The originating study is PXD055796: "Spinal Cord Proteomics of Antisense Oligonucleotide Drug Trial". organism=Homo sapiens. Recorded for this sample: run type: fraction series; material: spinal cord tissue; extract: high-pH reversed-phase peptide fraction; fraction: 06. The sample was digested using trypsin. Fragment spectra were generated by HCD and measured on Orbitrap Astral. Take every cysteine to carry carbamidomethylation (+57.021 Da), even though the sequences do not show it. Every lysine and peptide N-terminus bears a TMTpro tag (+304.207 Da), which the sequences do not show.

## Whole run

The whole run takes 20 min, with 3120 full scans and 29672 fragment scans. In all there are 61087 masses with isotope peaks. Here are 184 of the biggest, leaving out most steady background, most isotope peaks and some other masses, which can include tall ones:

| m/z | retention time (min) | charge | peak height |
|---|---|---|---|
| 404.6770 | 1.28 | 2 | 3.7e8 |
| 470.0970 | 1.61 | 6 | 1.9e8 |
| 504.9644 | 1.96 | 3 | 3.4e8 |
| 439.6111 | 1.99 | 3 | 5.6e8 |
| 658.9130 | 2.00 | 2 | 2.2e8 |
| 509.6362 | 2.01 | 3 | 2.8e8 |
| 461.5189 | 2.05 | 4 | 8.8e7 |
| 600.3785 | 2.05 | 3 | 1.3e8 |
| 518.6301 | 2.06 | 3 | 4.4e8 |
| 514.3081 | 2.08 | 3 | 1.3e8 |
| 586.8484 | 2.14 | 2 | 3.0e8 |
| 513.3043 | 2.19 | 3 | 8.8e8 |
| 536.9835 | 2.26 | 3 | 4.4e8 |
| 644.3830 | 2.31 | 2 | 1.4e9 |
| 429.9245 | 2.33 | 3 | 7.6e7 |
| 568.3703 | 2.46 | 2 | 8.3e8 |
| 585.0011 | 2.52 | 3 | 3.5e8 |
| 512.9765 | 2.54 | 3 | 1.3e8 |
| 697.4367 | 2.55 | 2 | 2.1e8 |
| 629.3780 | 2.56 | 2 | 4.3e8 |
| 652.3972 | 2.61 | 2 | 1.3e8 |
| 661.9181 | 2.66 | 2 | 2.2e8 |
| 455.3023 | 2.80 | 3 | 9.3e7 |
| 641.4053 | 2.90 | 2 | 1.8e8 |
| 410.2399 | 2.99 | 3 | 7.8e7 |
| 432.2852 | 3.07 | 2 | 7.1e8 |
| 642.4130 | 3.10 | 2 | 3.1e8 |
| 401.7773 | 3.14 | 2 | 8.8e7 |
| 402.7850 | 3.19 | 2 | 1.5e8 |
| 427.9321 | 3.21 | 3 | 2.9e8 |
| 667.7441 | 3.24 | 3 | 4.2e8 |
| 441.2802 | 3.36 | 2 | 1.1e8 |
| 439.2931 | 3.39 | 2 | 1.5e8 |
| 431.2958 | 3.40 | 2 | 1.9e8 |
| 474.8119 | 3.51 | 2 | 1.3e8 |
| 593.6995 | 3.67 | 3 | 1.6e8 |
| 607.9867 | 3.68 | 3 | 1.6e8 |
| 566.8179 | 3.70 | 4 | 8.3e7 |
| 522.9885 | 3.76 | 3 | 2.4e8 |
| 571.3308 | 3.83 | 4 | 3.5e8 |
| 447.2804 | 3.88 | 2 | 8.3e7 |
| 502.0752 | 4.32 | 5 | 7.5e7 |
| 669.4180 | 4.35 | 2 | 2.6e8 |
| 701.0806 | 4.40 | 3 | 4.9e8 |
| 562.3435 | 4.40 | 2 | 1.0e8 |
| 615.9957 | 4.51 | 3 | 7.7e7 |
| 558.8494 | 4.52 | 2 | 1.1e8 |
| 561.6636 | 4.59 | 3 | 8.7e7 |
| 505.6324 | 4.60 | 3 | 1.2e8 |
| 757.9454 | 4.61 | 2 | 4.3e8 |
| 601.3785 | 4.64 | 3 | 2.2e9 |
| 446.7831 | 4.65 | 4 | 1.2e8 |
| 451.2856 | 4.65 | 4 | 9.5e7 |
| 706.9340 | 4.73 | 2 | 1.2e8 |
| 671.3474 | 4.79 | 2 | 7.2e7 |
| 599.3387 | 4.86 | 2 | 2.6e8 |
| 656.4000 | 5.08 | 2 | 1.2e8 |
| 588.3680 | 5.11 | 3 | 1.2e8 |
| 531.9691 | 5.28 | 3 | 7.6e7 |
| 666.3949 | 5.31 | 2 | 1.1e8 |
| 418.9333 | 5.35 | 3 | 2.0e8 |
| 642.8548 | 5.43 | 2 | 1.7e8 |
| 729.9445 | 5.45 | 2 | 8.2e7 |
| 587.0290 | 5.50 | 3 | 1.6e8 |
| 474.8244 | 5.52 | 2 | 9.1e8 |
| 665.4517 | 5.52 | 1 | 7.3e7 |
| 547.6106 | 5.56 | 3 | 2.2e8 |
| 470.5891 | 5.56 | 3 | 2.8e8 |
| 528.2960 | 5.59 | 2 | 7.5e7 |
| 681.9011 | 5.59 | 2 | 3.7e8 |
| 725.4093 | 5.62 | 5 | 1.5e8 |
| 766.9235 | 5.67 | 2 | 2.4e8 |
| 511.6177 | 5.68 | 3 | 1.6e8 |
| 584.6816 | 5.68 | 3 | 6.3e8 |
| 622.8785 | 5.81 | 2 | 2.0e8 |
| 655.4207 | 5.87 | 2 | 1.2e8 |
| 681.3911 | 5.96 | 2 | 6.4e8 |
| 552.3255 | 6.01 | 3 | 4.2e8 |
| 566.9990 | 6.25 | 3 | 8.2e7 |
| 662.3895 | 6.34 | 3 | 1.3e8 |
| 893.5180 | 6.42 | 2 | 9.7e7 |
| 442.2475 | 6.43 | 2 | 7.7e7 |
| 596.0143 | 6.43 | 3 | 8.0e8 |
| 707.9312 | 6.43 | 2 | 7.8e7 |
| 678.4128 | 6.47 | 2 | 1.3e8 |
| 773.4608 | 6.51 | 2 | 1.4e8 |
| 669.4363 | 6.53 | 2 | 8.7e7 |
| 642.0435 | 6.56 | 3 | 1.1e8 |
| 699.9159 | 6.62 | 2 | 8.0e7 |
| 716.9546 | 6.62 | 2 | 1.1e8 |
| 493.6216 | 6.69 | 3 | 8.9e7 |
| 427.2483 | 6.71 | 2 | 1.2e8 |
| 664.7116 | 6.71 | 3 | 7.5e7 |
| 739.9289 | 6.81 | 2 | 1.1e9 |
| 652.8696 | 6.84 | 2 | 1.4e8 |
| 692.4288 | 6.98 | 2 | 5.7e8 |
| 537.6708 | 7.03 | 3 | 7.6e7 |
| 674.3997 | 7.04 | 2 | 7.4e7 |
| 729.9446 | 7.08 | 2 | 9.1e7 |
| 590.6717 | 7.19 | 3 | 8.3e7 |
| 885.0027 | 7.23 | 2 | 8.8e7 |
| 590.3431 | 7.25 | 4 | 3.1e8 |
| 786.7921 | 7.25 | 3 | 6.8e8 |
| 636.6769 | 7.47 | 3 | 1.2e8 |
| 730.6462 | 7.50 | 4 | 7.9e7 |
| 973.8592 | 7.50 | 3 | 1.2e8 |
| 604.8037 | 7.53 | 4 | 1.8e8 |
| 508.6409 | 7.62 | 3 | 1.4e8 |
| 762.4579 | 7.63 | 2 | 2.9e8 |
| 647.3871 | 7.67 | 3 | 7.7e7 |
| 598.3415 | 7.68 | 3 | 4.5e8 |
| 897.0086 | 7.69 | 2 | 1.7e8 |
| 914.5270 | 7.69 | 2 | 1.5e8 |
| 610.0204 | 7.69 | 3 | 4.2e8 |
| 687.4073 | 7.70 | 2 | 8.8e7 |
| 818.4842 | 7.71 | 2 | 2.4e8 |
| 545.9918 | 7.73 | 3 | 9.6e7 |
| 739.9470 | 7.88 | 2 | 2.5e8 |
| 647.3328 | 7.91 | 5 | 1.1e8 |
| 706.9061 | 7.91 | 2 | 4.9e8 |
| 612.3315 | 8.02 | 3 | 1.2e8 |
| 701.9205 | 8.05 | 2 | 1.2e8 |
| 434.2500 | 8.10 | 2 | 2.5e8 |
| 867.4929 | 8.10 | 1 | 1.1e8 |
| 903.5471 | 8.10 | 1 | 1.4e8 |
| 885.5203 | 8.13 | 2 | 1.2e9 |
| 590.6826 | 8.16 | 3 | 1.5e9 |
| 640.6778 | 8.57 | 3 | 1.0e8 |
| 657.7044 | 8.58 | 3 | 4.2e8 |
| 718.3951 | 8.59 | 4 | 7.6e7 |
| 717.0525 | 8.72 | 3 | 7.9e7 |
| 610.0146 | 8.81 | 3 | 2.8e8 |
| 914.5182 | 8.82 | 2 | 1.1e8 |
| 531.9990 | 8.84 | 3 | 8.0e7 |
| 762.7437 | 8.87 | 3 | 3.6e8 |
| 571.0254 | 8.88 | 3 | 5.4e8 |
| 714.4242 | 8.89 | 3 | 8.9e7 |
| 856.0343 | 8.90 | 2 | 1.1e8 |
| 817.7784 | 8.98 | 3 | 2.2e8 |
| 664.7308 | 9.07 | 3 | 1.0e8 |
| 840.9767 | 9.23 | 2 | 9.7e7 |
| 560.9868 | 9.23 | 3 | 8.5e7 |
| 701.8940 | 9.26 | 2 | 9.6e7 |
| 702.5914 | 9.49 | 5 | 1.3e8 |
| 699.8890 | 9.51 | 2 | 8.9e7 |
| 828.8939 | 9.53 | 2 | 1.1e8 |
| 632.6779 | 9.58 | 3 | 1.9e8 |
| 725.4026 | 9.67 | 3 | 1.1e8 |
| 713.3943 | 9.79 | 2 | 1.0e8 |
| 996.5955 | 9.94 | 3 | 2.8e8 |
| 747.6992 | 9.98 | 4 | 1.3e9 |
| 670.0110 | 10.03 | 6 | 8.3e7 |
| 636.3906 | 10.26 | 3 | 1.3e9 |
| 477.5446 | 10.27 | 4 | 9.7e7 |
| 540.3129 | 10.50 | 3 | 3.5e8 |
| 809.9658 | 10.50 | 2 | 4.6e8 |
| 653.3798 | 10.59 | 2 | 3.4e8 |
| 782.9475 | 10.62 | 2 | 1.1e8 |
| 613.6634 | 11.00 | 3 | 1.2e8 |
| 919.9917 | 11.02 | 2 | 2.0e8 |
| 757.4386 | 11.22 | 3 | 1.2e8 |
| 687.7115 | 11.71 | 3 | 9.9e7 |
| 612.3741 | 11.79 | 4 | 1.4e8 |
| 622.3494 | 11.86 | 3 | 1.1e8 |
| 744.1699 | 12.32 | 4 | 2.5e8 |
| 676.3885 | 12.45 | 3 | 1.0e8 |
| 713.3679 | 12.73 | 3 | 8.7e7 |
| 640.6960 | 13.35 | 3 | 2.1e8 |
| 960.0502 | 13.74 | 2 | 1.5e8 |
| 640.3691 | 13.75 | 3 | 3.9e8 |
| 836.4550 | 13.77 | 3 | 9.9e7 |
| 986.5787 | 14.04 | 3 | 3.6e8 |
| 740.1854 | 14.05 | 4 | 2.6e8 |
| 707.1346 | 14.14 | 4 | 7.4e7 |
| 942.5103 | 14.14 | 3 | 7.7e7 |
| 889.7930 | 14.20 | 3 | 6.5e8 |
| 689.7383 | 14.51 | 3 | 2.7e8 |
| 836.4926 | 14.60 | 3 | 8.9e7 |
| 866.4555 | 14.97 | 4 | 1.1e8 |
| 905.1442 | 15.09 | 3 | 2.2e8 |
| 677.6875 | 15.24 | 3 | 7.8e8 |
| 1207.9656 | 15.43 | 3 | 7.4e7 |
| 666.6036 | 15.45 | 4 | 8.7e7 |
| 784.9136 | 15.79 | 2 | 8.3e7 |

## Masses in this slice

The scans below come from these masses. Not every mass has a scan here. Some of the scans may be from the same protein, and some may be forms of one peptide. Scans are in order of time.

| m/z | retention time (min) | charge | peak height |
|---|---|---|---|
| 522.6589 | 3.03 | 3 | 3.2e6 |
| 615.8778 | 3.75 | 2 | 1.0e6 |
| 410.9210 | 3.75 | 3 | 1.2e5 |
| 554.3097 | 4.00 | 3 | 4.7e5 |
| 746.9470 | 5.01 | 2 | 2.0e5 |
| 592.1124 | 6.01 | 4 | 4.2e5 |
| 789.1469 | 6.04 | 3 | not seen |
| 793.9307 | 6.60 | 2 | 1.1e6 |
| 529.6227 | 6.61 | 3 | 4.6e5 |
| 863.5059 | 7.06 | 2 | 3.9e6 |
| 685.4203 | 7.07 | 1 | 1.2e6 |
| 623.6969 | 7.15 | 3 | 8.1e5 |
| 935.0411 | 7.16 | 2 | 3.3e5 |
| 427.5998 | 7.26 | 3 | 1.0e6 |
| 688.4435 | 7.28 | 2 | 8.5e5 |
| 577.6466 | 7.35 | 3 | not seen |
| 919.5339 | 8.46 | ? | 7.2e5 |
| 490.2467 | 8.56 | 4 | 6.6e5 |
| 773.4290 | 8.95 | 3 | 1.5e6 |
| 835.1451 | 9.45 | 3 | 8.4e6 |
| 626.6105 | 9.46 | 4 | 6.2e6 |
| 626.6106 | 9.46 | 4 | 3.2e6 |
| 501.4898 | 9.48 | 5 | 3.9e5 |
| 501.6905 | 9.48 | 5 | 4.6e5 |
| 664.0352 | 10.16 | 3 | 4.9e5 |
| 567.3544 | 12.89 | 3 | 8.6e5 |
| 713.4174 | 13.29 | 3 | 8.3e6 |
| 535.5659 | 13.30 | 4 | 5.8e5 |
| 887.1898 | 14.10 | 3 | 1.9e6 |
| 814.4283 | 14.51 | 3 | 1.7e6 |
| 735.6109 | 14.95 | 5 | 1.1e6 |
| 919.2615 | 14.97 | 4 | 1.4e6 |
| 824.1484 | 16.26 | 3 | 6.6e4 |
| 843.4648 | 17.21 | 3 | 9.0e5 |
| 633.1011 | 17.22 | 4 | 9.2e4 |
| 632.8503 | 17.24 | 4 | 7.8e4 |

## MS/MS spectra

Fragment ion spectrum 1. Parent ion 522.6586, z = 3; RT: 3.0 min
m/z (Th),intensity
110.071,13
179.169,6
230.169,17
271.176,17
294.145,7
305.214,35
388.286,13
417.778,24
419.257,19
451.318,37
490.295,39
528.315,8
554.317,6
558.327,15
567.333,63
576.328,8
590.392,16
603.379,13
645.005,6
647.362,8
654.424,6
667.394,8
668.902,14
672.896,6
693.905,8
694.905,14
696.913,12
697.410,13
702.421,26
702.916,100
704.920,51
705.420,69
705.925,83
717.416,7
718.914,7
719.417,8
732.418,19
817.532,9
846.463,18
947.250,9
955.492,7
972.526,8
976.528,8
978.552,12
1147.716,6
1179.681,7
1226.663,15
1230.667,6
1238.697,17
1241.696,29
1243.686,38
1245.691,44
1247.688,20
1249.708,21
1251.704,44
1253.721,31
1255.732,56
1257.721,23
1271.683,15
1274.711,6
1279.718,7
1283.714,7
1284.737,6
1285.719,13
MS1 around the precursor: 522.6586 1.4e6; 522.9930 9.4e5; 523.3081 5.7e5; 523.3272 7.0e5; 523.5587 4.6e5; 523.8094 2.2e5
Rank 1: NALENIRK [very strong]
From: Lambda-crystallin homolog (CRYL1, Q9Y2S2)
Ion assignments: 305.214 (whole tag) | 417.778 (y4^2+) | 419.257 (b1) | 451.318 (y1) | 490.295 (b2) | 558.327 (b7^2+) | 590.392 (y2-NH3) | 603.379 (b3) | 732.418 (b4) | 817.532 (y4-NH3) | 846.463 (b5) | 1147.716 (y7)

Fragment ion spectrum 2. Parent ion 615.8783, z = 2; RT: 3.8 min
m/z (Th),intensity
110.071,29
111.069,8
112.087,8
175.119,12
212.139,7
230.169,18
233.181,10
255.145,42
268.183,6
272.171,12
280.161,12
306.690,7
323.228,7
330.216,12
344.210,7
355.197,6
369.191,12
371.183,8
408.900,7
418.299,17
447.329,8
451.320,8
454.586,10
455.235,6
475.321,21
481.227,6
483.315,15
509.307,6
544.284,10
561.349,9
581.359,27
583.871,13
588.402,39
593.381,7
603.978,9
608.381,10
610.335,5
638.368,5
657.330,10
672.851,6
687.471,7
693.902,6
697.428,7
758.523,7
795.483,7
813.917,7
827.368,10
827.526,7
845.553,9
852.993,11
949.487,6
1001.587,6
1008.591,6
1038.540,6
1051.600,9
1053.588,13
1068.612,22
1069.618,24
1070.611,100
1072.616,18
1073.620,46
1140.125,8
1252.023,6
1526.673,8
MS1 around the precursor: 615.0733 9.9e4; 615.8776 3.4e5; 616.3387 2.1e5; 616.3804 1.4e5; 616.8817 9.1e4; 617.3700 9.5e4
Rank 1: GILVASNPR [very strong]
From: Interferon regulatory factor 9 (IRF9, Q00978)
Ion assignments: 112.087 (immonium R-NH3) | 175.119 (y1) | 255.145 (y2-NH3) | 272.171 (y2) | 369.191 (y3-NH3) | 447.329 (a2) | 455.235 (y4-H2O) | 475.321 (b2) | 544.284 (y5) | 588.402 (b3) | 687.471 (b4) | 758.523 (b5) | 827.526 (b6-H2O) | 845.553 (b6)

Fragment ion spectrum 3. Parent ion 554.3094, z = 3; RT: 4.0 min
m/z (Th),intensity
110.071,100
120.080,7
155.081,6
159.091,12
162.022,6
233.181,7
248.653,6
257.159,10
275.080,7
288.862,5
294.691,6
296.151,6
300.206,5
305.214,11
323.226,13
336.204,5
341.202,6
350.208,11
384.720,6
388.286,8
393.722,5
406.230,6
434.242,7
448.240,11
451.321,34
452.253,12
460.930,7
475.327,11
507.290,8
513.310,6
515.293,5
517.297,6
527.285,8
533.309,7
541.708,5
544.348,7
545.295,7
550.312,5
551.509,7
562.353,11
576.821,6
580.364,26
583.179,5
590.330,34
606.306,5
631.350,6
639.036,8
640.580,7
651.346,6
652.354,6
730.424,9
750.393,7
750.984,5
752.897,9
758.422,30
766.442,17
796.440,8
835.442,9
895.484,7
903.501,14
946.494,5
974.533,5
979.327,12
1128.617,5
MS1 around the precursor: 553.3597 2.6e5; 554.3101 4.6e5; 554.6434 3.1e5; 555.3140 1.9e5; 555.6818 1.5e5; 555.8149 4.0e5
Rank 1: PMGPAHWEK [very strong]
From: Protein FAM98A (FAM98A, Q8NCA5)
Ion assignments: 110.071 (immonium H) | 155.081 (internal-GP) | 159.091 (immonium W) | 305.214 (whole tag) | 448.240 (b6^2+) | 451.321 (y1) | 452.253 (y4^2+) | 515.293 (b2-H2O) | 533.309 (b2) | 562.353 (y2-H2O) | 580.364 (y2) | 590.330 (b3) | 730.424 (a5) | 758.422 (b5) | 766.442 (y3) | 895.484 (b6) | 903.501 (y4) | 974.533 (y5) | 1128.617 (y7)

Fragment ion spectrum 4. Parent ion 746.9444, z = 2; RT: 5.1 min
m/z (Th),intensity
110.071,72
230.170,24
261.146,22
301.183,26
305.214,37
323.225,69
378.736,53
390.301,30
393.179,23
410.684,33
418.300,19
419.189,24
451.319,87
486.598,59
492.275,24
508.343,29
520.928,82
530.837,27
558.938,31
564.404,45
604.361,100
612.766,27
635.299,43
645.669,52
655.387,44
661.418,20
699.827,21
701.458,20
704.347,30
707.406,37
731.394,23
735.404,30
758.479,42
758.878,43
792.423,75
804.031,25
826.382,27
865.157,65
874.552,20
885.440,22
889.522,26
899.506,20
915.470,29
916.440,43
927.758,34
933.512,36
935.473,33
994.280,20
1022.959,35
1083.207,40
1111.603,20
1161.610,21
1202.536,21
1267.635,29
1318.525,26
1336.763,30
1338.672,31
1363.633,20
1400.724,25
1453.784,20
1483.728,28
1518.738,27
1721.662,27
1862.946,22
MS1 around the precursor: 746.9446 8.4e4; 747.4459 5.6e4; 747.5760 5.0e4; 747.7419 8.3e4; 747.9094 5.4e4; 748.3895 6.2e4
Rank 1: IADMGHLK [very strong]
From: Proliferating cell nuclear antigen (PCNA, P12004)
Ion assignments: 110.071 (immonium H) | 305.214 (whole tag) | 390.301 (a1) | 418.300 (b1) | 451.319 (y1) | 564.404 (y2) | 604.361 (b3) | 701.458 (y3) | 707.406 (a4) | 735.404 (b4) | 758.479 (y4) | 792.423 (b5) | 889.522 (y5)

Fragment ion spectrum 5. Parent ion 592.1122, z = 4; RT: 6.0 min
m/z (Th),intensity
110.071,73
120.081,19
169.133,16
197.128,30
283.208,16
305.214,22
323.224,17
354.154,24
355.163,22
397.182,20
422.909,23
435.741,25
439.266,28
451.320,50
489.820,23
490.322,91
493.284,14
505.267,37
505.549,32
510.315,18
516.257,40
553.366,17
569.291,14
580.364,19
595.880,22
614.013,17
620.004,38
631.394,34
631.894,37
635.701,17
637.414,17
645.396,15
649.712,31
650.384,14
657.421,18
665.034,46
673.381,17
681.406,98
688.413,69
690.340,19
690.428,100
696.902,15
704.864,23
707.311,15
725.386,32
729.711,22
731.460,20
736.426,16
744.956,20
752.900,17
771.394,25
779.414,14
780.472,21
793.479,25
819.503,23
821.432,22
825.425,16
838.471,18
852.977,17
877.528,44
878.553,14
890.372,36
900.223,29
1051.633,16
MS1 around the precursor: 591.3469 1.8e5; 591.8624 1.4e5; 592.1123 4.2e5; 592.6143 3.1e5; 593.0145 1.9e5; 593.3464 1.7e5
Rank 1: ELKPGGANIPVTEK [very strong]
From: E3 ubiquitin-protein ligase HECW2 (HECW2, Q9P2P5)
Ion assignments: 305.214 (whole tag) | 397.182 (internal-PGGAN) | 439.266 (y5^2+) | 451.320 (y1) | 490.322 (b3^2+) | 580.364 (y2) | 595.880 (b6^2+) | 631.394 (b7^2+) | 631.894 (b7^2+ isotope) | 681.406 (y3) | 688.413 (b8^2+) | 744.956 (b9^2+) | 780.472 (y4) | 793.479 (b10^2+) | 877.528 (y5)

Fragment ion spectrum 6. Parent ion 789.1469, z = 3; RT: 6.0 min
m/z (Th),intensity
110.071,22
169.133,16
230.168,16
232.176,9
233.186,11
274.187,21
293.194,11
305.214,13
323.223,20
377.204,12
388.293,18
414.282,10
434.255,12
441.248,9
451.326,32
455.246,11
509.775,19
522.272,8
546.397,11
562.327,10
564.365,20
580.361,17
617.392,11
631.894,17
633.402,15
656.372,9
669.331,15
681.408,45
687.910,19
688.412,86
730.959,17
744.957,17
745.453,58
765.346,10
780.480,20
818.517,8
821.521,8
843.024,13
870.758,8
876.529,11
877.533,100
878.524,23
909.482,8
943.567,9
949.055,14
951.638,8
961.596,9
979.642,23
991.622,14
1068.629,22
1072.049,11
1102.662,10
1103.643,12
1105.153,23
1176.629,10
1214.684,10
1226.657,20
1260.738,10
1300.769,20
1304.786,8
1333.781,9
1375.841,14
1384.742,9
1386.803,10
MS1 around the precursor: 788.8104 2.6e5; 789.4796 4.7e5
Same neutral mass as scan 5, in a different charge state and at about the same time. Shared peaks include that scan's b8^2+, b9^2+, y1, y2, y3, y4 and y5.
Rank 1: ELKPGGANIPVTEK [very strong]
From: E3 ubiquitin-protein ligase HECW2 (HECW2, Q9P2P5)
Ion assignments: 305.214 (whole tag) | 434.255 (b1) | 451.326 (y1) | 580.361 (y2) | 681.408 (y3) | 688.412 (b8^2+) | 744.957 (b9^2+) | 780.480 (y4) | 843.024 (b11^2+) | 877.533 (y5) | 949.055 (b13-H2O^2+) | 951.638 (a3) | 979.642 (b3) | 1214.684 (y9-H2O) | 1375.841 (b8) | 1386.803 (y11)

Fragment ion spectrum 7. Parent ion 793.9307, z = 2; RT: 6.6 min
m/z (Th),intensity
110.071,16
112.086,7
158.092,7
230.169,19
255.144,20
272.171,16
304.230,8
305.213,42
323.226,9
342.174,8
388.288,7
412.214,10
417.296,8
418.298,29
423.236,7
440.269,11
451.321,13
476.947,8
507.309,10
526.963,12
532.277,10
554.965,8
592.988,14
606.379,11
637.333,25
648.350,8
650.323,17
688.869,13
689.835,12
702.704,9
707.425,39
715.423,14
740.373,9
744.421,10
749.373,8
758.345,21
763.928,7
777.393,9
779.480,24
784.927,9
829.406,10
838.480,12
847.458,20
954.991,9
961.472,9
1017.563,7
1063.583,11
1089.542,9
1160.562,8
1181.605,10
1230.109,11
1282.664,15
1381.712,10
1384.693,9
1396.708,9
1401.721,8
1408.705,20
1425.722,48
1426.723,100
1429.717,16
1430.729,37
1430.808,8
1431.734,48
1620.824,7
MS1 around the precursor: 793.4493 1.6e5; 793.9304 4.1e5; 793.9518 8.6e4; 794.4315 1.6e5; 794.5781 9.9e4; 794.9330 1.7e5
Rank 1: TTVTMVGSFSPR [very strong]
From: Plexin-C1 (PLXNC1, O60486)
Ion assignments: 112.086 (immonium R-NH3) | 158.092 (y1-NH3) | 255.144 (y2-NH3) | 272.171 (y2) | 305.213 (whole tag) | 342.174 (y3-NH3) | 507.309 (b2) | 606.379 (b3) | 650.323 (y6) | 707.425 (b4) | 784.927 (precursor-H2O^2+) | 1063.583 (b8-H2O) | 1181.605 (y11)

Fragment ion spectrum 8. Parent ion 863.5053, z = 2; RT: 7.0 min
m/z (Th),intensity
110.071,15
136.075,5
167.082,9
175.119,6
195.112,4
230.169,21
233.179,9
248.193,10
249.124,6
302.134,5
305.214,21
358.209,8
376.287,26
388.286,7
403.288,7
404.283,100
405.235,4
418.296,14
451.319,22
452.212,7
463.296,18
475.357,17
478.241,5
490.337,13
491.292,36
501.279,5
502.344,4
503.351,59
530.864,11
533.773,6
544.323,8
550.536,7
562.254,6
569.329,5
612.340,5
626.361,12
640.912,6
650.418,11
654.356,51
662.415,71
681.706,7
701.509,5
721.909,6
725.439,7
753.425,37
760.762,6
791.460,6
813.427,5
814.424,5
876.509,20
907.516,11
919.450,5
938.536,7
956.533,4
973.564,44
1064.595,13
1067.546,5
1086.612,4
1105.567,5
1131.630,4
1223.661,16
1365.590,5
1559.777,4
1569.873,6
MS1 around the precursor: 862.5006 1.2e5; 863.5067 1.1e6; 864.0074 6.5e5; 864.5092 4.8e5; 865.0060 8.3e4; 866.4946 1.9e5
Rank 1: VVPSTFEPNK [very strong]
From: Calpain-1 catalytic subunit (CAPN1, P07384)
Ion assignments: 305.214 (whole tag) | 376.287 (a1) | 404.283 (b1) | 451.319 (y1) | 475.357 (a2) | 503.351 (b2) | 562.254 (internal-PSTFE) | 612.340 (y8^2+) | 662.415 (y3) | 791.460 (y4) | 938.536 (y5) | 1064.595 (b7) | 1223.661 (y8)

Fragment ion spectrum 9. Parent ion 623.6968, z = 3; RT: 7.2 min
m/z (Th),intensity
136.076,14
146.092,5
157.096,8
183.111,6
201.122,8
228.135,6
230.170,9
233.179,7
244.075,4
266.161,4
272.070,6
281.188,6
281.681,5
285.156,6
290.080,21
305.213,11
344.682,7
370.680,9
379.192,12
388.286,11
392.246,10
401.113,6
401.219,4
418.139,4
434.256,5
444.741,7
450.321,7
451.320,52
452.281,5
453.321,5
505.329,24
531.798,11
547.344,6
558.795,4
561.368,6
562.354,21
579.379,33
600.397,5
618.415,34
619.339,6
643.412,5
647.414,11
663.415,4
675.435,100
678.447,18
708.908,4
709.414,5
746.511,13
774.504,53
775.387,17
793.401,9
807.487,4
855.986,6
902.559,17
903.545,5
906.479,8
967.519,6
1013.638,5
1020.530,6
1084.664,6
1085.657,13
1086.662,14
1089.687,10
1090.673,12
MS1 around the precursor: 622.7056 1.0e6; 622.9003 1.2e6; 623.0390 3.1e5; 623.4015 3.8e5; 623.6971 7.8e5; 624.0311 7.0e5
Rank 1: SILGVQCEVQK [very strong]
From: Teneurin-4 (TENM4, Q6N022)
Ion assignments: 157.096 (internal-GV) | 228.135 (internal-VQ) | 272.070 (internal-CE-H2O) | 281.681 (y2-NH3^2+) | 285.156 (internal-GVQ) | 290.080 (internal-CE) | 305.213 (whole tag) | 392.246 (b1) | 418.139 (internal-QCE) | 451.320 (y1) | 505.329 (b2) | 561.368 (y2-H2O) | 562.354 (y2-NH3) | 579.379 (y2) | 618.415 (b3) | 675.435 (b4) | 678.447 (y3) | 746.511 (a5) | 774.504 (b5) | 807.487 (y4) | 902.559 (b6) | 967.519 (y5)

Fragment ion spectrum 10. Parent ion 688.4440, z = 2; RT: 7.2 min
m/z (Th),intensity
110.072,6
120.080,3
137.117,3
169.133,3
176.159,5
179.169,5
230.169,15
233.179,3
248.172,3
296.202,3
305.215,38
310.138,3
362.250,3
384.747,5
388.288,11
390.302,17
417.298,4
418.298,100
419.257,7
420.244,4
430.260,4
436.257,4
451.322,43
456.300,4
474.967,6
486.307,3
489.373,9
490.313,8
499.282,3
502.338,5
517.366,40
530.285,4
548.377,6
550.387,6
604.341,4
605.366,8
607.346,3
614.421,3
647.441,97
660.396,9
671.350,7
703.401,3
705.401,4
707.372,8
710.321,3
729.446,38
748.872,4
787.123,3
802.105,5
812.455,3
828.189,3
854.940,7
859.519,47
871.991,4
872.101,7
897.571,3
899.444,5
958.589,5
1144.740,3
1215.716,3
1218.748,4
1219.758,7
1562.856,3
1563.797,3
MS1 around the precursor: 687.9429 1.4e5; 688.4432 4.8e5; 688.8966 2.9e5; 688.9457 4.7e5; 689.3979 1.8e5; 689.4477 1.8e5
Rank 1: LVPDPVK [strong]
From: Plexin-C1 (PLXNC1, O60486)
Ion assignments: 305.215 (whole tag) | 310.138 (internal-PDP) | 390.302 (a1) | 418.298 (b1) | 430.260 (y5^2+) | 451.322 (y1) | 489.373 (a2) | 517.366 (b2) | 550.387 (y2) | 614.421 (b3) | 647.441 (y3) | 729.446 (b4) | 859.519 (y5) | 958.589 (y6)

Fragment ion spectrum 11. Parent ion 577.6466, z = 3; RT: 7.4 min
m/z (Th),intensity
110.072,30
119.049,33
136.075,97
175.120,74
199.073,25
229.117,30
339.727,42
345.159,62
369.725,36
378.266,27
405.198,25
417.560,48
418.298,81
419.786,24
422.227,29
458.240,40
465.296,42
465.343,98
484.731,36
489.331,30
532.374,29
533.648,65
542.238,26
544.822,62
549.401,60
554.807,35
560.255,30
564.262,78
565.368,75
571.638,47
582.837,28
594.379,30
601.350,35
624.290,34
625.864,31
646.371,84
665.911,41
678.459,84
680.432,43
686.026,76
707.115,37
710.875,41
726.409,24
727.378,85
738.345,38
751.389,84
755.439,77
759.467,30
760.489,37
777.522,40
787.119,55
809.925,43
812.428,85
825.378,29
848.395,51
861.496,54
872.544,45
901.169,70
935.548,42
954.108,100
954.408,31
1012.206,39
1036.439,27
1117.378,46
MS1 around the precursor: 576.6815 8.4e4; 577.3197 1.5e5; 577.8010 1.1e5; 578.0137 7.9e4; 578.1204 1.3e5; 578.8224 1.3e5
Rank 1: LFIVESNSSSSTR [very strong]
From: Glutamate--cysteine ligase regulatory subunit (GCLM, P48507)
Ion assignments: 175.120 (y1) | 418.298 (b1) | 565.368 (b2) | 571.638 (precursor-H2O^3+) | 624.290 (y6) | 678.459 (b3) | 738.345 (y7) | 777.522 (b4) | 825.378 (y8) | 954.408 (y9) | 1036.439 (y10-NH3)

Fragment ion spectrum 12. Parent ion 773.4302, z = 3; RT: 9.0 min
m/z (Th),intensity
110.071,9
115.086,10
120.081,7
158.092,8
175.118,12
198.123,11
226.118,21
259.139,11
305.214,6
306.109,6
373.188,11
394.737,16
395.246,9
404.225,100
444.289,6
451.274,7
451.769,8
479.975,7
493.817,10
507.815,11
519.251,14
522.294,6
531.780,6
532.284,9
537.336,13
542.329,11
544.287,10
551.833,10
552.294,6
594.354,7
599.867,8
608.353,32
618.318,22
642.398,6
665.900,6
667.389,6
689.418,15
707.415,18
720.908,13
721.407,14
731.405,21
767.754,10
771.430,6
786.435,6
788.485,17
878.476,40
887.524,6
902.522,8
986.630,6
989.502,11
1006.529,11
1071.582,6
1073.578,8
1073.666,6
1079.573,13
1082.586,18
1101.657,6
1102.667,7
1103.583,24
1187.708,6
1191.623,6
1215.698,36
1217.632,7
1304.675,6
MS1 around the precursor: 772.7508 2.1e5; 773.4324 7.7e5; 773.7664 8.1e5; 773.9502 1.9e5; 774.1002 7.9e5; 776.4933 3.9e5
Rank 1: RPTELLSNPQFIVDGATR [very strong]
From: Calpain-1 catalytic subunit (CAPN1, P07384)
Ion assignments: 120.081 (immonium F) | 158.092 (y1-NH3) | 175.118 (y1) | 198.123 (internal-PQ-CO) | 226.118 (internal-PQ) | 259.139 (y2-NH3) | 305.214 (whole tag) | 373.188 (internal-PQF) | 404.225 (y4) | 451.274 (b5^2+) | 507.815 (b6^2+) | 519.251 (y5) | 542.329 (b7-H2O^2+) | 552.294 (y10^2+) | 608.353 (b8^2+) | 618.318 (y6) | 720.908 (b10^2+) | 721.407 (b10^2+ isotope) | 731.405 (y7) | 767.754 (precursor-NH3^3+) | 771.430 (b4-NH3) | 878.476 (y8) | 989.502 (y9-NH3) | 1006.529 (y9) | 1073.666 (a7) | 1101.657 (b7) | 1102.667 (b7 isotope) | 1103.583 (y10) | 1187.708 (a8) | 1215.698 (b8) | 1217.632 (y11)

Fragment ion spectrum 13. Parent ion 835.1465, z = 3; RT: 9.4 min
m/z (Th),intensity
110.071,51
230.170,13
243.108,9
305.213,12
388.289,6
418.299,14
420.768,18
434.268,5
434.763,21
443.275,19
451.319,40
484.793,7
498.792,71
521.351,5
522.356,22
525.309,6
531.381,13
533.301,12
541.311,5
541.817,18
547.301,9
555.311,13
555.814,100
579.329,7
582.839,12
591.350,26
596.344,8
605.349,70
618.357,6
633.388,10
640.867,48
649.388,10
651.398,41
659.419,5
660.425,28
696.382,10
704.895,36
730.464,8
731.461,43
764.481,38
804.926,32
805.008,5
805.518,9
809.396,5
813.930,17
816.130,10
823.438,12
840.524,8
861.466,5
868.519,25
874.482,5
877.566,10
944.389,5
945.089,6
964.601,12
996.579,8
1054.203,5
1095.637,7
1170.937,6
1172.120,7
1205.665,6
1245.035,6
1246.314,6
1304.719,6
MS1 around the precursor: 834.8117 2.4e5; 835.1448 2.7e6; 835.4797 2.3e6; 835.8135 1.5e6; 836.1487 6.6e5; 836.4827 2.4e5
Rank 1: ILEAHQNVAQMSLIEAK [very strong]
From: Fermitin family homolog 2 (FERMT2, Q96AC1)
Ion assignments: 110.071 (immonium H) | 243.108 (internal-QN) | 305.213 (whole tag) | 418.299 (b1) | 434.763 (b5^2+) | 451.319 (y1) | 498.792 (b6^2+) | 522.356 (y2) | 531.381 (b2) | 547.301 (b7-NH3^2+) | 555.814 (b7^2+) | 596.344 (b8-H2O^2+) | 605.349 (b8^2+) | 633.388 (y3-H2O) | 640.867 (b9^2+) | 651.398 (y3) | 660.425 (b3) | 696.382 (b10-NH3^2+) | 704.895 (b10^2+) | 731.461 (b4) | 764.481 (y4) | 804.926 (b12-H2O^2+) | 813.930 (b12^2+) | 840.524 (a5) | 861.466 (b13-H2O^2+) | 868.519 (b5) | 877.566 (y5) | 964.601 (y6) | 996.579 (b6) | 1095.637 (y7)

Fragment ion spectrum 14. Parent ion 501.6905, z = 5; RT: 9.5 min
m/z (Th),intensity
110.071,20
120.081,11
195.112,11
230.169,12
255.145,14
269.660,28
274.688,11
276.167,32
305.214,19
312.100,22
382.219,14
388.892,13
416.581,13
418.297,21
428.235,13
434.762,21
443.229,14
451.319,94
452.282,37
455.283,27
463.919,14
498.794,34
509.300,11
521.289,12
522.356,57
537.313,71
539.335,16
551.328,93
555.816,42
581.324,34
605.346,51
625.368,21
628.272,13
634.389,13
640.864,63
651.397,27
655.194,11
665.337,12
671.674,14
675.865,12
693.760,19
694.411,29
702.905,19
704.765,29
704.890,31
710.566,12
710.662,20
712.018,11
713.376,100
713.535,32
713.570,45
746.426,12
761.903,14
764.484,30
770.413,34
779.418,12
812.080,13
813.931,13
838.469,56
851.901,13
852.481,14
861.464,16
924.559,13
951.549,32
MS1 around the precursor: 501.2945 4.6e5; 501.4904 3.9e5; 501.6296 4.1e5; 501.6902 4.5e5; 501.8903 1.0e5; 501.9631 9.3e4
Rank 1: ILEAHQNVAQMSLIEAK selected as M+1 [very strong]
From: Fermitin family homolog 2 (FERMT2, Q96AC1)
Ion assignments: 110.071 (immonium H) | 305.214 (whole tag) | 418.297 (b1) | 434.762 (b5^2+) | 451.319 (y1) | 498.794 (b6^2+) | 522.356 (y2) | 555.816 (b7^2+) | 605.346 (b8^2+) | 640.864 (b9^2+) | 651.397 (y3) | 704.890 (b10^2+) | 761.903 (b11-NH3^2+) | 764.484 (y4) | 770.413 (b11^2+) | 813.931 (b12^2+) | 861.464 (b13-H2O^2+)

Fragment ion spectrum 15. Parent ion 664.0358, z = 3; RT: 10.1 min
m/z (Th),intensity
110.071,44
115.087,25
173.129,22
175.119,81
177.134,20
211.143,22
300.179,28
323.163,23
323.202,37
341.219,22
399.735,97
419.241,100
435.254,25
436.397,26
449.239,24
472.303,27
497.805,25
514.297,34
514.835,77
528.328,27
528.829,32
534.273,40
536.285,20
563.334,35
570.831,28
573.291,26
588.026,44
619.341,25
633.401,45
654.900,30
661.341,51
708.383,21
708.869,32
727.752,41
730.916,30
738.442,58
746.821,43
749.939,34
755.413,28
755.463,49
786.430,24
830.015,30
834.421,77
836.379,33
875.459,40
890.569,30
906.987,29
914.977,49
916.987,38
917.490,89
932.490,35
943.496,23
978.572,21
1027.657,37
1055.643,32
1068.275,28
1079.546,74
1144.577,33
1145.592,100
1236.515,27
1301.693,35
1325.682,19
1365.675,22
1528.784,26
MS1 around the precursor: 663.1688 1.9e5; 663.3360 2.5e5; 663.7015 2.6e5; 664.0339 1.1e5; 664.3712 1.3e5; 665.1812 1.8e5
Rank 1: RPSVTPLVWDDMLR selected as M+1 [very strong]
From: Hexosaminidase D (HEXD, Q8WVB3)
Ion assignments: 175.119 (y1) | 323.202 (b3^2+) | 419.241 (y3) | 528.328 (b7^2+) | 528.829 (b7^2+ isotope) | 534.273 (y4) | 1027.657 (a7) | 1055.643 (b7) | 1144.577 (y9) | 1528.784 (y13)

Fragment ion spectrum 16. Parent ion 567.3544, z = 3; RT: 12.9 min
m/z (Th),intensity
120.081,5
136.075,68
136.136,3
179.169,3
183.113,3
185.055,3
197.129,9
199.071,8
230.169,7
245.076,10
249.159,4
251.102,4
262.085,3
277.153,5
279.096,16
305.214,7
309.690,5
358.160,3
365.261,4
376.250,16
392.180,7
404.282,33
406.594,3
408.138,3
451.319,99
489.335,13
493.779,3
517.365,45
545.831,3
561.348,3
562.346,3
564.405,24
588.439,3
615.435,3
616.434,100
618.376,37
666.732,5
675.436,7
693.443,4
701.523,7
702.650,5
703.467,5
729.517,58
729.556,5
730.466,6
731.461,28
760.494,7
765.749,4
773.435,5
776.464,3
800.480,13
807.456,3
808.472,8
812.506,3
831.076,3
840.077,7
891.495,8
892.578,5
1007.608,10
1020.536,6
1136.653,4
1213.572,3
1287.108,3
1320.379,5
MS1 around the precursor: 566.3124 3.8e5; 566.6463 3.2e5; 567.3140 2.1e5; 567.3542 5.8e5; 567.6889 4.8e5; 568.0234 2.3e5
Rank 1: VLVLYDEIK [weak]; or VLVLYDELK [weak]
These differ only by I and L, which have the same mass.
From: ADP/ATP translocase 2 (SLC25A5, P05141) (or a close relative)
Ion assignments for the first candidate: 136.075 (immonium Y) | 245.076 (internal-DE) | 249.159 (internal-LY-CO) | 251.102 (internal-YD-CO) | 277.153 (internal-LY) | 279.096 (internal-YD) | 305.214 (whole tag) | 358.160 (internal-DEI) | 392.180 (internal-LYD) | 404.282 (b1) | 408.138 (internal-YDE) | 451.319 (y1) | 517.365 (b2) | 561.348 (precursor-H2O^3+) | 564.405 (y2) | 588.439 (a3) | 616.434 (b3) | 675.436 (y3-H2O) | 693.443 (y3) | 701.523 (a4) | 729.517 (b4) | 808.472 (y4) | 892.578 (b5) | 1007.608 (b6) | 1136.653 (b7)

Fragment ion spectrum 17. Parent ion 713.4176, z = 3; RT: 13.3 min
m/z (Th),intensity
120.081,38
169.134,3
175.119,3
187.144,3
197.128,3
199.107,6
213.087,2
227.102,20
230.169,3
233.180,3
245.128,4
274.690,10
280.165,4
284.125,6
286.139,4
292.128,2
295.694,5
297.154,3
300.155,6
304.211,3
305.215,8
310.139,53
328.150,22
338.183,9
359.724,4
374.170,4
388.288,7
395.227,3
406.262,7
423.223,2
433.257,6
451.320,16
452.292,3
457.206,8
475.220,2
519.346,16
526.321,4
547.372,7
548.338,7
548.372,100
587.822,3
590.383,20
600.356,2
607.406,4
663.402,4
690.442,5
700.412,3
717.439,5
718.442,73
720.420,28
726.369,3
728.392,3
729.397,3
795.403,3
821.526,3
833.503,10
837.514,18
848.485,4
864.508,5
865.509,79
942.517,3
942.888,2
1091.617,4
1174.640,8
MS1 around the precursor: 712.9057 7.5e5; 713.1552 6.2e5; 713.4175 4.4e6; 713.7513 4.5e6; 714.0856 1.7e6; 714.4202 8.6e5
Rank 1: TLAQFPETLLGDPK [very strong]
From: Potassium voltage-gated channel subfamily A member 2 (KCNA2, P16389)
Ion assignments: 120.081 (immonium F) | 199.107 (internal-PE-CO) | 213.087 (internal-DP) | 227.102 (internal-PE) | 245.128 (internal-FP) | 274.690 (y2^2+) | 286.139 (internal-LGD) | 305.215 (whole tag) | 310.139 (internal-PET-H2O) | 328.150 (internal-PET) | 374.170 (internal-FPE) | 406.262 (b1) | 451.320 (y1) | 475.220 (internal-FPET) | 519.346 (b2) | 548.372 (y2) | 590.383 (b3) | 663.402 (y3) | 690.442 (a4) | 718.442 (b4) | 720.420 (y4) | 833.503 (y5) | 837.514 (a5) | 848.485 (b5-NH3) | 865.509 (b5) | 1174.640 (b8-H2O)

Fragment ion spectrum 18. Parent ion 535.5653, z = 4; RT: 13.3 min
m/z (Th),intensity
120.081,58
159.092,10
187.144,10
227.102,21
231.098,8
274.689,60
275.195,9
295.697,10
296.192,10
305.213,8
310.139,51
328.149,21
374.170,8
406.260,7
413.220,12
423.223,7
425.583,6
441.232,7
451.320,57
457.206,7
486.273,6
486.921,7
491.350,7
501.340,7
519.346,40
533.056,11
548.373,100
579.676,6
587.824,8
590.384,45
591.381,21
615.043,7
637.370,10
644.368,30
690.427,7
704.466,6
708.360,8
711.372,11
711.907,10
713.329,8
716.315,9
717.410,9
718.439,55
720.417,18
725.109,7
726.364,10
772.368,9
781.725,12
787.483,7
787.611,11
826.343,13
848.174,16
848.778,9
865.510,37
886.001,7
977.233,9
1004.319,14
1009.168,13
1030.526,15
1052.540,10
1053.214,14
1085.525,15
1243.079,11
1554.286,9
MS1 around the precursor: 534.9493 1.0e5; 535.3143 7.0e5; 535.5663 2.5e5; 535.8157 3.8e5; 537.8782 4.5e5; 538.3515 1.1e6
Rank 1: TLAQFPETLLGDPK selected as M+1 [very strong]
From: Potassium voltage-gated channel subfamily A member 2 (KCNA2, P16389)
Ion assignments: 120.081 (immonium F) | 227.102 (internal-PE) | 231.098 (internal-ET) | 274.689 (y2^2+) | 305.213 (whole tag) | 310.139 (internal-PET-H2O) | 328.149 (internal-PET) | 374.170 (internal-FPE) | 406.260 (b1) | 441.232 (internal-PETL) | 451.320 (y1) | 491.350 (a2) | 501.340 (b2-H2O) | 519.346 (b2) | 548.373 (y2) | 590.384 (b3) | 637.370 (y9^2+) | 718.439 (b4) | 720.417 (y4) | 865.510 (b5)

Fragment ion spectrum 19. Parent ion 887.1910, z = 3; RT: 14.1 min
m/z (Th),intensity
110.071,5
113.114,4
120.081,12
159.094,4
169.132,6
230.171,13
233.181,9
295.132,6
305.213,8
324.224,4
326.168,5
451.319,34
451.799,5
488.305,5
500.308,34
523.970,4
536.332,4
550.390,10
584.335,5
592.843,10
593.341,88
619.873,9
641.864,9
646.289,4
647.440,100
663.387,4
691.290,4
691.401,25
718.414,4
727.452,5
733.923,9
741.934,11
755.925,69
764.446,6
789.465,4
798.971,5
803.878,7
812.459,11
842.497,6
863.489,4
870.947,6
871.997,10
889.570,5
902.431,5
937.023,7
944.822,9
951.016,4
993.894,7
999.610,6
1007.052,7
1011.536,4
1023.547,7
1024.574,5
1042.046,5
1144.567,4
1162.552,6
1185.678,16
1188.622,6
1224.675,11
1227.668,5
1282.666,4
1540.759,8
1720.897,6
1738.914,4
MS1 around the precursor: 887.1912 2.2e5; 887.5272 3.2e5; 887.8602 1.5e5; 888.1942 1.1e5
Rank 1: KFDADPVELFEIPVK [very strong]
From: Glycerophosphocholine phosphodiesterase GPCPD1 (GPCPD1, Q9NPB8)
Ion assignments: 120.081 (immonium F) | 305.213 (whole tag) | 324.224 (y3^2+) | 326.168 (internal-PVE) | 451.319 (y1) | 500.308 (b3^2+) | 550.390 (y2) | 584.335 (b5-H2O^2+) | 593.341 (b5^2+) | 641.864 (b6^2+) | 647.440 (y3) | 691.401 (b7^2+) | 755.925 (b8^2+) | 812.459 (b9^2+) | 889.570 (y5) | 999.610 (b3) | 1007.052 (b12^2+) | 1185.678 (b5)

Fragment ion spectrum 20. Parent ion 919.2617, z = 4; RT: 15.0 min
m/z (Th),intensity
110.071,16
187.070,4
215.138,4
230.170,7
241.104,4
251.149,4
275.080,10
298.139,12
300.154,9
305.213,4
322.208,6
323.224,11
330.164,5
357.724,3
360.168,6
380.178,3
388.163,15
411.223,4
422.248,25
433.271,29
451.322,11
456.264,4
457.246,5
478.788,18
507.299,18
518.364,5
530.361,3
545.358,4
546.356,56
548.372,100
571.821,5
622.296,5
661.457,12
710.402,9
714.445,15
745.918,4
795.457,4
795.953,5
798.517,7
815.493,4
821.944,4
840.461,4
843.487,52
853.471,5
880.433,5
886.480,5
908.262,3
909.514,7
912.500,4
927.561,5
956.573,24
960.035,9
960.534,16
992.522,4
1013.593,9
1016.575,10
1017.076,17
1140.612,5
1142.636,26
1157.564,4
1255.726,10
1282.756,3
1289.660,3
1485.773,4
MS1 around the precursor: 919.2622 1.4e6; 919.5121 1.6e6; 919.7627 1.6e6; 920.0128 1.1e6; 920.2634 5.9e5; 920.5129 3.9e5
Rank 1: QLPAEIGELCNLITLDVAHNQLEHLPK [very strong]
From: Leucine-rich repeat protein SHOC-2 (SHOC2, Q9UQ13)
Ion assignments: 110.071 (immonium H) | 187.070 (internal-GE) | 215.138 (internal-IT) | 251.149 (internal-HL) | 275.080 (internal-CN) | 298.139 (internal-PAE) | 300.154 (internal-EIG) | 305.213 (whole tag) | 330.164 (internal-TLD) | 388.163 (internal-LCN) | 411.223 (internal-LPAE) | 433.271 (b1) | 451.322 (y1) | 518.364 (a2) | 530.361 (y2-H2O) | 546.356 (b2) | 548.372 (y2) | 661.457 (y3) | 710.402 (y9^2+) | 714.445 (b4) | 745.918 (y10^2+) | 795.457 (y11^2+) | 795.953 (y11^2+ isotope) | 798.517 (y4) | 815.493 (a5) | 843.487 (b5) | 909.514 (y13^2+) | 927.561 (y5) | 956.573 (b6) | 960.035 (y14^2+) | 960.534 (y14^2+ isotope) | 1013.593 (b7) | 1016.575 (y15^2+) | 1017.076 (y15^2+ isotope) | 1142.636 (b8) | 1255.726 (b9) | 1282.756 (y8)

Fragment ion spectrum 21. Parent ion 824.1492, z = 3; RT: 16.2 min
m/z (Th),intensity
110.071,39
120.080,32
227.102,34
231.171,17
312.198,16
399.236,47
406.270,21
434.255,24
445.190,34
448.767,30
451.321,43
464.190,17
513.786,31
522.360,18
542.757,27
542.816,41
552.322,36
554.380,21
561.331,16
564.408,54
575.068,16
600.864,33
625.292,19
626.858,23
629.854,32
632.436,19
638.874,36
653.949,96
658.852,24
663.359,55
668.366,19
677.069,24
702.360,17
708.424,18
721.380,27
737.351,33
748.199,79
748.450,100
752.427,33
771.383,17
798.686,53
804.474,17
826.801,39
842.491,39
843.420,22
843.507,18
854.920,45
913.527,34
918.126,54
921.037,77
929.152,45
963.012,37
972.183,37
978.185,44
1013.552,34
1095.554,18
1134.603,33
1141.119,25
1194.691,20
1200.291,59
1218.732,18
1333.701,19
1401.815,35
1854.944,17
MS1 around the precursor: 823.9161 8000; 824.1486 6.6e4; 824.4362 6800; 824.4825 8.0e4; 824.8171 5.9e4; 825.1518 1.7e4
Rank 1: TILGDITSIPELADYIK [moderate]
From: Fermitin family homolog 2 (FERMT2, Q96AC1), if the peptide is right
Ion assignments: 406.270 (b1) | 451.321 (y1) | 564.408 (y2) | 626.858 (y8^2+) | 632.436 (b3) | 804.474 (b5) | 842.491 (y4) | 913.527 (y5) | 1218.732 (b9)

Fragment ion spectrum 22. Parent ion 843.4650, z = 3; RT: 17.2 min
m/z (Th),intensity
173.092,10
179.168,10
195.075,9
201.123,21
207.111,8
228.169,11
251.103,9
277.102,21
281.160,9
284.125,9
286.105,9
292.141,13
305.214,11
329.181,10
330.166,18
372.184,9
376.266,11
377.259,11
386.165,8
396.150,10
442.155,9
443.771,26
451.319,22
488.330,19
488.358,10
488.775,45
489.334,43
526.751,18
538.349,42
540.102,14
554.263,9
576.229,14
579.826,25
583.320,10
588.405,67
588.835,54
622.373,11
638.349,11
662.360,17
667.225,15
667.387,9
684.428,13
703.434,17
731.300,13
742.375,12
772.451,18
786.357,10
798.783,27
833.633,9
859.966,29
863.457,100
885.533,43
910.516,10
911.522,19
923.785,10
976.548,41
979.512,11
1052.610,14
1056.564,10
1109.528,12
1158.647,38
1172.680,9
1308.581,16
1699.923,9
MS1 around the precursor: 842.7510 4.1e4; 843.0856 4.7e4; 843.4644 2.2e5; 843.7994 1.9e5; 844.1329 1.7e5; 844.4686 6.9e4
Rank 1: AIVDCIISIIEENSESK [very strong]
From: Coatomer subunit gamma-1 (COPG1, Q9Y678)
Ion assignments: 305.214 (whole tag) | 451.319 (y1) | 489.334 (b2) | 538.349 (y2) | 588.405 (b3) | 667.387 (y3) | 703.434 (b4) | 863.457 (b5) | 976.548 (b6) | 979.512 (y6-H2O) | 1109.528 (y7-NH3) | 1158.647 (b8-H2O)

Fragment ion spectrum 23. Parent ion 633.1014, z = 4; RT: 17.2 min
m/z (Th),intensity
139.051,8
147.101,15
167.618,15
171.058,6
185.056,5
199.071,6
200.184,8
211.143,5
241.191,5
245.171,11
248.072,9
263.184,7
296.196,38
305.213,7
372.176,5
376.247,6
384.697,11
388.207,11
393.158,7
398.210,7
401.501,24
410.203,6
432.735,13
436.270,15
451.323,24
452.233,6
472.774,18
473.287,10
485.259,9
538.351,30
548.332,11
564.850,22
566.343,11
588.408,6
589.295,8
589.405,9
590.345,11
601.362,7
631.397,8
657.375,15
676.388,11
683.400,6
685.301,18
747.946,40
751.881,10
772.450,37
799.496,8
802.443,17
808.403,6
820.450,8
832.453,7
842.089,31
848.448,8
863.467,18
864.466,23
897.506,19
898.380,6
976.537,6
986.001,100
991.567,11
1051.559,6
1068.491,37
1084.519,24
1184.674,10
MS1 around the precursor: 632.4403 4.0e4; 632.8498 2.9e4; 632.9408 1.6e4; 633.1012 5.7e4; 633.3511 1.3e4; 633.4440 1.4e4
Rank 1: AIVDCIISIIEENSESK selected as M+1 [moderate]
From: Coatomer subunit gamma-1 (COPG1, Q9Y678), if the peptide is right
Ion assignments: 305.213 (whole tag) | 376.247 (b1) | 451.323 (y1) | 538.351 (y2) | 588.408 (b3) | 863.467 (b5) | 864.466 (b5 isotope) | 976.537 (b6)

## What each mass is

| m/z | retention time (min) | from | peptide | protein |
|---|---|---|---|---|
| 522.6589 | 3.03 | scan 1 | NALENIRK | CRYL1 |
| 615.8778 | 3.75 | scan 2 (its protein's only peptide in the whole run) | GILVASNPR | IRF9 (rests on one peptide) |
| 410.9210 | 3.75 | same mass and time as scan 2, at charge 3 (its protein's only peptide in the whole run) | GILVASNPR | IRF9 (rests on one peptide) |
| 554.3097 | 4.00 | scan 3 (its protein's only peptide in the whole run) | PMGPAHWEK | FAM98A (rests on one peptide) |
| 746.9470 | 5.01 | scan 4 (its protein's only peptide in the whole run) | IADMGHLK | PCNA (rests on one peptide) |
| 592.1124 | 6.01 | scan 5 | ELKPGGANIPVTEK | HECW2 |
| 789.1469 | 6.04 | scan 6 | ELKPGGANIPVTEK | HECW2 |
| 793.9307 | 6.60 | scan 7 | TTVTMVGSFSPR | PLXNC1 |
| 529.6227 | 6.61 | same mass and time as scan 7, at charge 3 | TTVTMVGSFSPR | PLXNC1 |
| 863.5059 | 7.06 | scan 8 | VVPSTFEPNK | CAPN1 |
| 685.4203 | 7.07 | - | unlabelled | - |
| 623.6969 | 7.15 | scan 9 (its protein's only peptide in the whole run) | SILGVQCEVQK | TENM4 (rests on one peptide) |
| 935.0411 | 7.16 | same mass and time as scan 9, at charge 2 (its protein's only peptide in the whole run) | SILGVQCEVQK | TENM4 (rests on one peptide) |
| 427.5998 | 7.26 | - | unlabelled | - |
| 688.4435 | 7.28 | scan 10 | LVPDPVK | PLXNC1 |
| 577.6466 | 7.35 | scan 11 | LFIVESNSSSSTR | GCLM |
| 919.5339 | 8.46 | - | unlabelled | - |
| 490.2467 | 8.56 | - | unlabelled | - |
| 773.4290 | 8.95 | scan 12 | RPTELLSNPQFIVDGATR | CAPN1 |
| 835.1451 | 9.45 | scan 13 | ILEAHQNVAQMSLIEAK | FERMT2 |
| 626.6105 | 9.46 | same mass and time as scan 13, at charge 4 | ILEAHQNVAQMSLIEAK | FERMT2 |
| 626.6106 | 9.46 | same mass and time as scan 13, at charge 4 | ILEAHQNVAQMSLIEAK | FERMT2 |
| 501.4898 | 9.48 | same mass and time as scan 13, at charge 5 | ILEAHQNVAQMSLIEAK | FERMT2 |
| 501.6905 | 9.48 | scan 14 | ILEAHQNVAQMSLIEAK selected as M+1 | FERMT2 |
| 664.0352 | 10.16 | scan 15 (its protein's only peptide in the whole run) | RPSVTPLVWDDMLR selected as M+1 | HEXD (rests on one peptide) |
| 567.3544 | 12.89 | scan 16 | VLVLYDEIK (I or L uncertain) | SLC25A5 (or a close relative) |
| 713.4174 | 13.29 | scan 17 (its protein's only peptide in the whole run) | TLAQFPETLLGDPK | KCNA2 (rests on one peptide) |
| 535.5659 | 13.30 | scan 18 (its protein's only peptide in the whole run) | TLAQFPETLLGDPK selected as M+1 | KCNA2 (rests on one peptide) |
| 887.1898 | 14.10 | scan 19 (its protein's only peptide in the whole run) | KFDADPVELFEIPVK | GPCPD1 (rests on one peptide) |
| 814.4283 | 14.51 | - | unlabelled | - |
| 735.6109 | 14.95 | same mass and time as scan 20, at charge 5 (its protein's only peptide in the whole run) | QLPAEIGELCNLITLDVAHNQLEHLPK | SHOC2 (rests on one peptide) |
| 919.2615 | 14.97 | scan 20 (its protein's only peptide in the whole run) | QLPAEIGELCNLITLDVAHNQLEHLPK | SHOC2 (rests on one peptide) |
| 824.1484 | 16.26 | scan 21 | TILGDITSIPELADYIK (uncertain) | FERMT2, if the peptide is right |
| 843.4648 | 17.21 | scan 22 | AIVDCIISIIEENSESK | COPG1 |
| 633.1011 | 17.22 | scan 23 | AIVDCIISIIEENSESK selected as M+1 (uncertain) | COPG1, if the peptide is right |
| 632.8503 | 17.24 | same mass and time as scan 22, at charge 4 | AIVDCIISIIEENSESK | COPG1 |

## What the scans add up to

- Scans 7 and 10: 2 peptides of Plexin-C1 (PLXNC1, O60486). These scans cover residues 429-435 and 519-530 of its 1568 residues.
- Scans 8 and 12: 2 peptides of Calpain-1 catalytic subunit (CAPN1, P07384). These scans cover residues 87-104 and 496-505 of its 714 residues.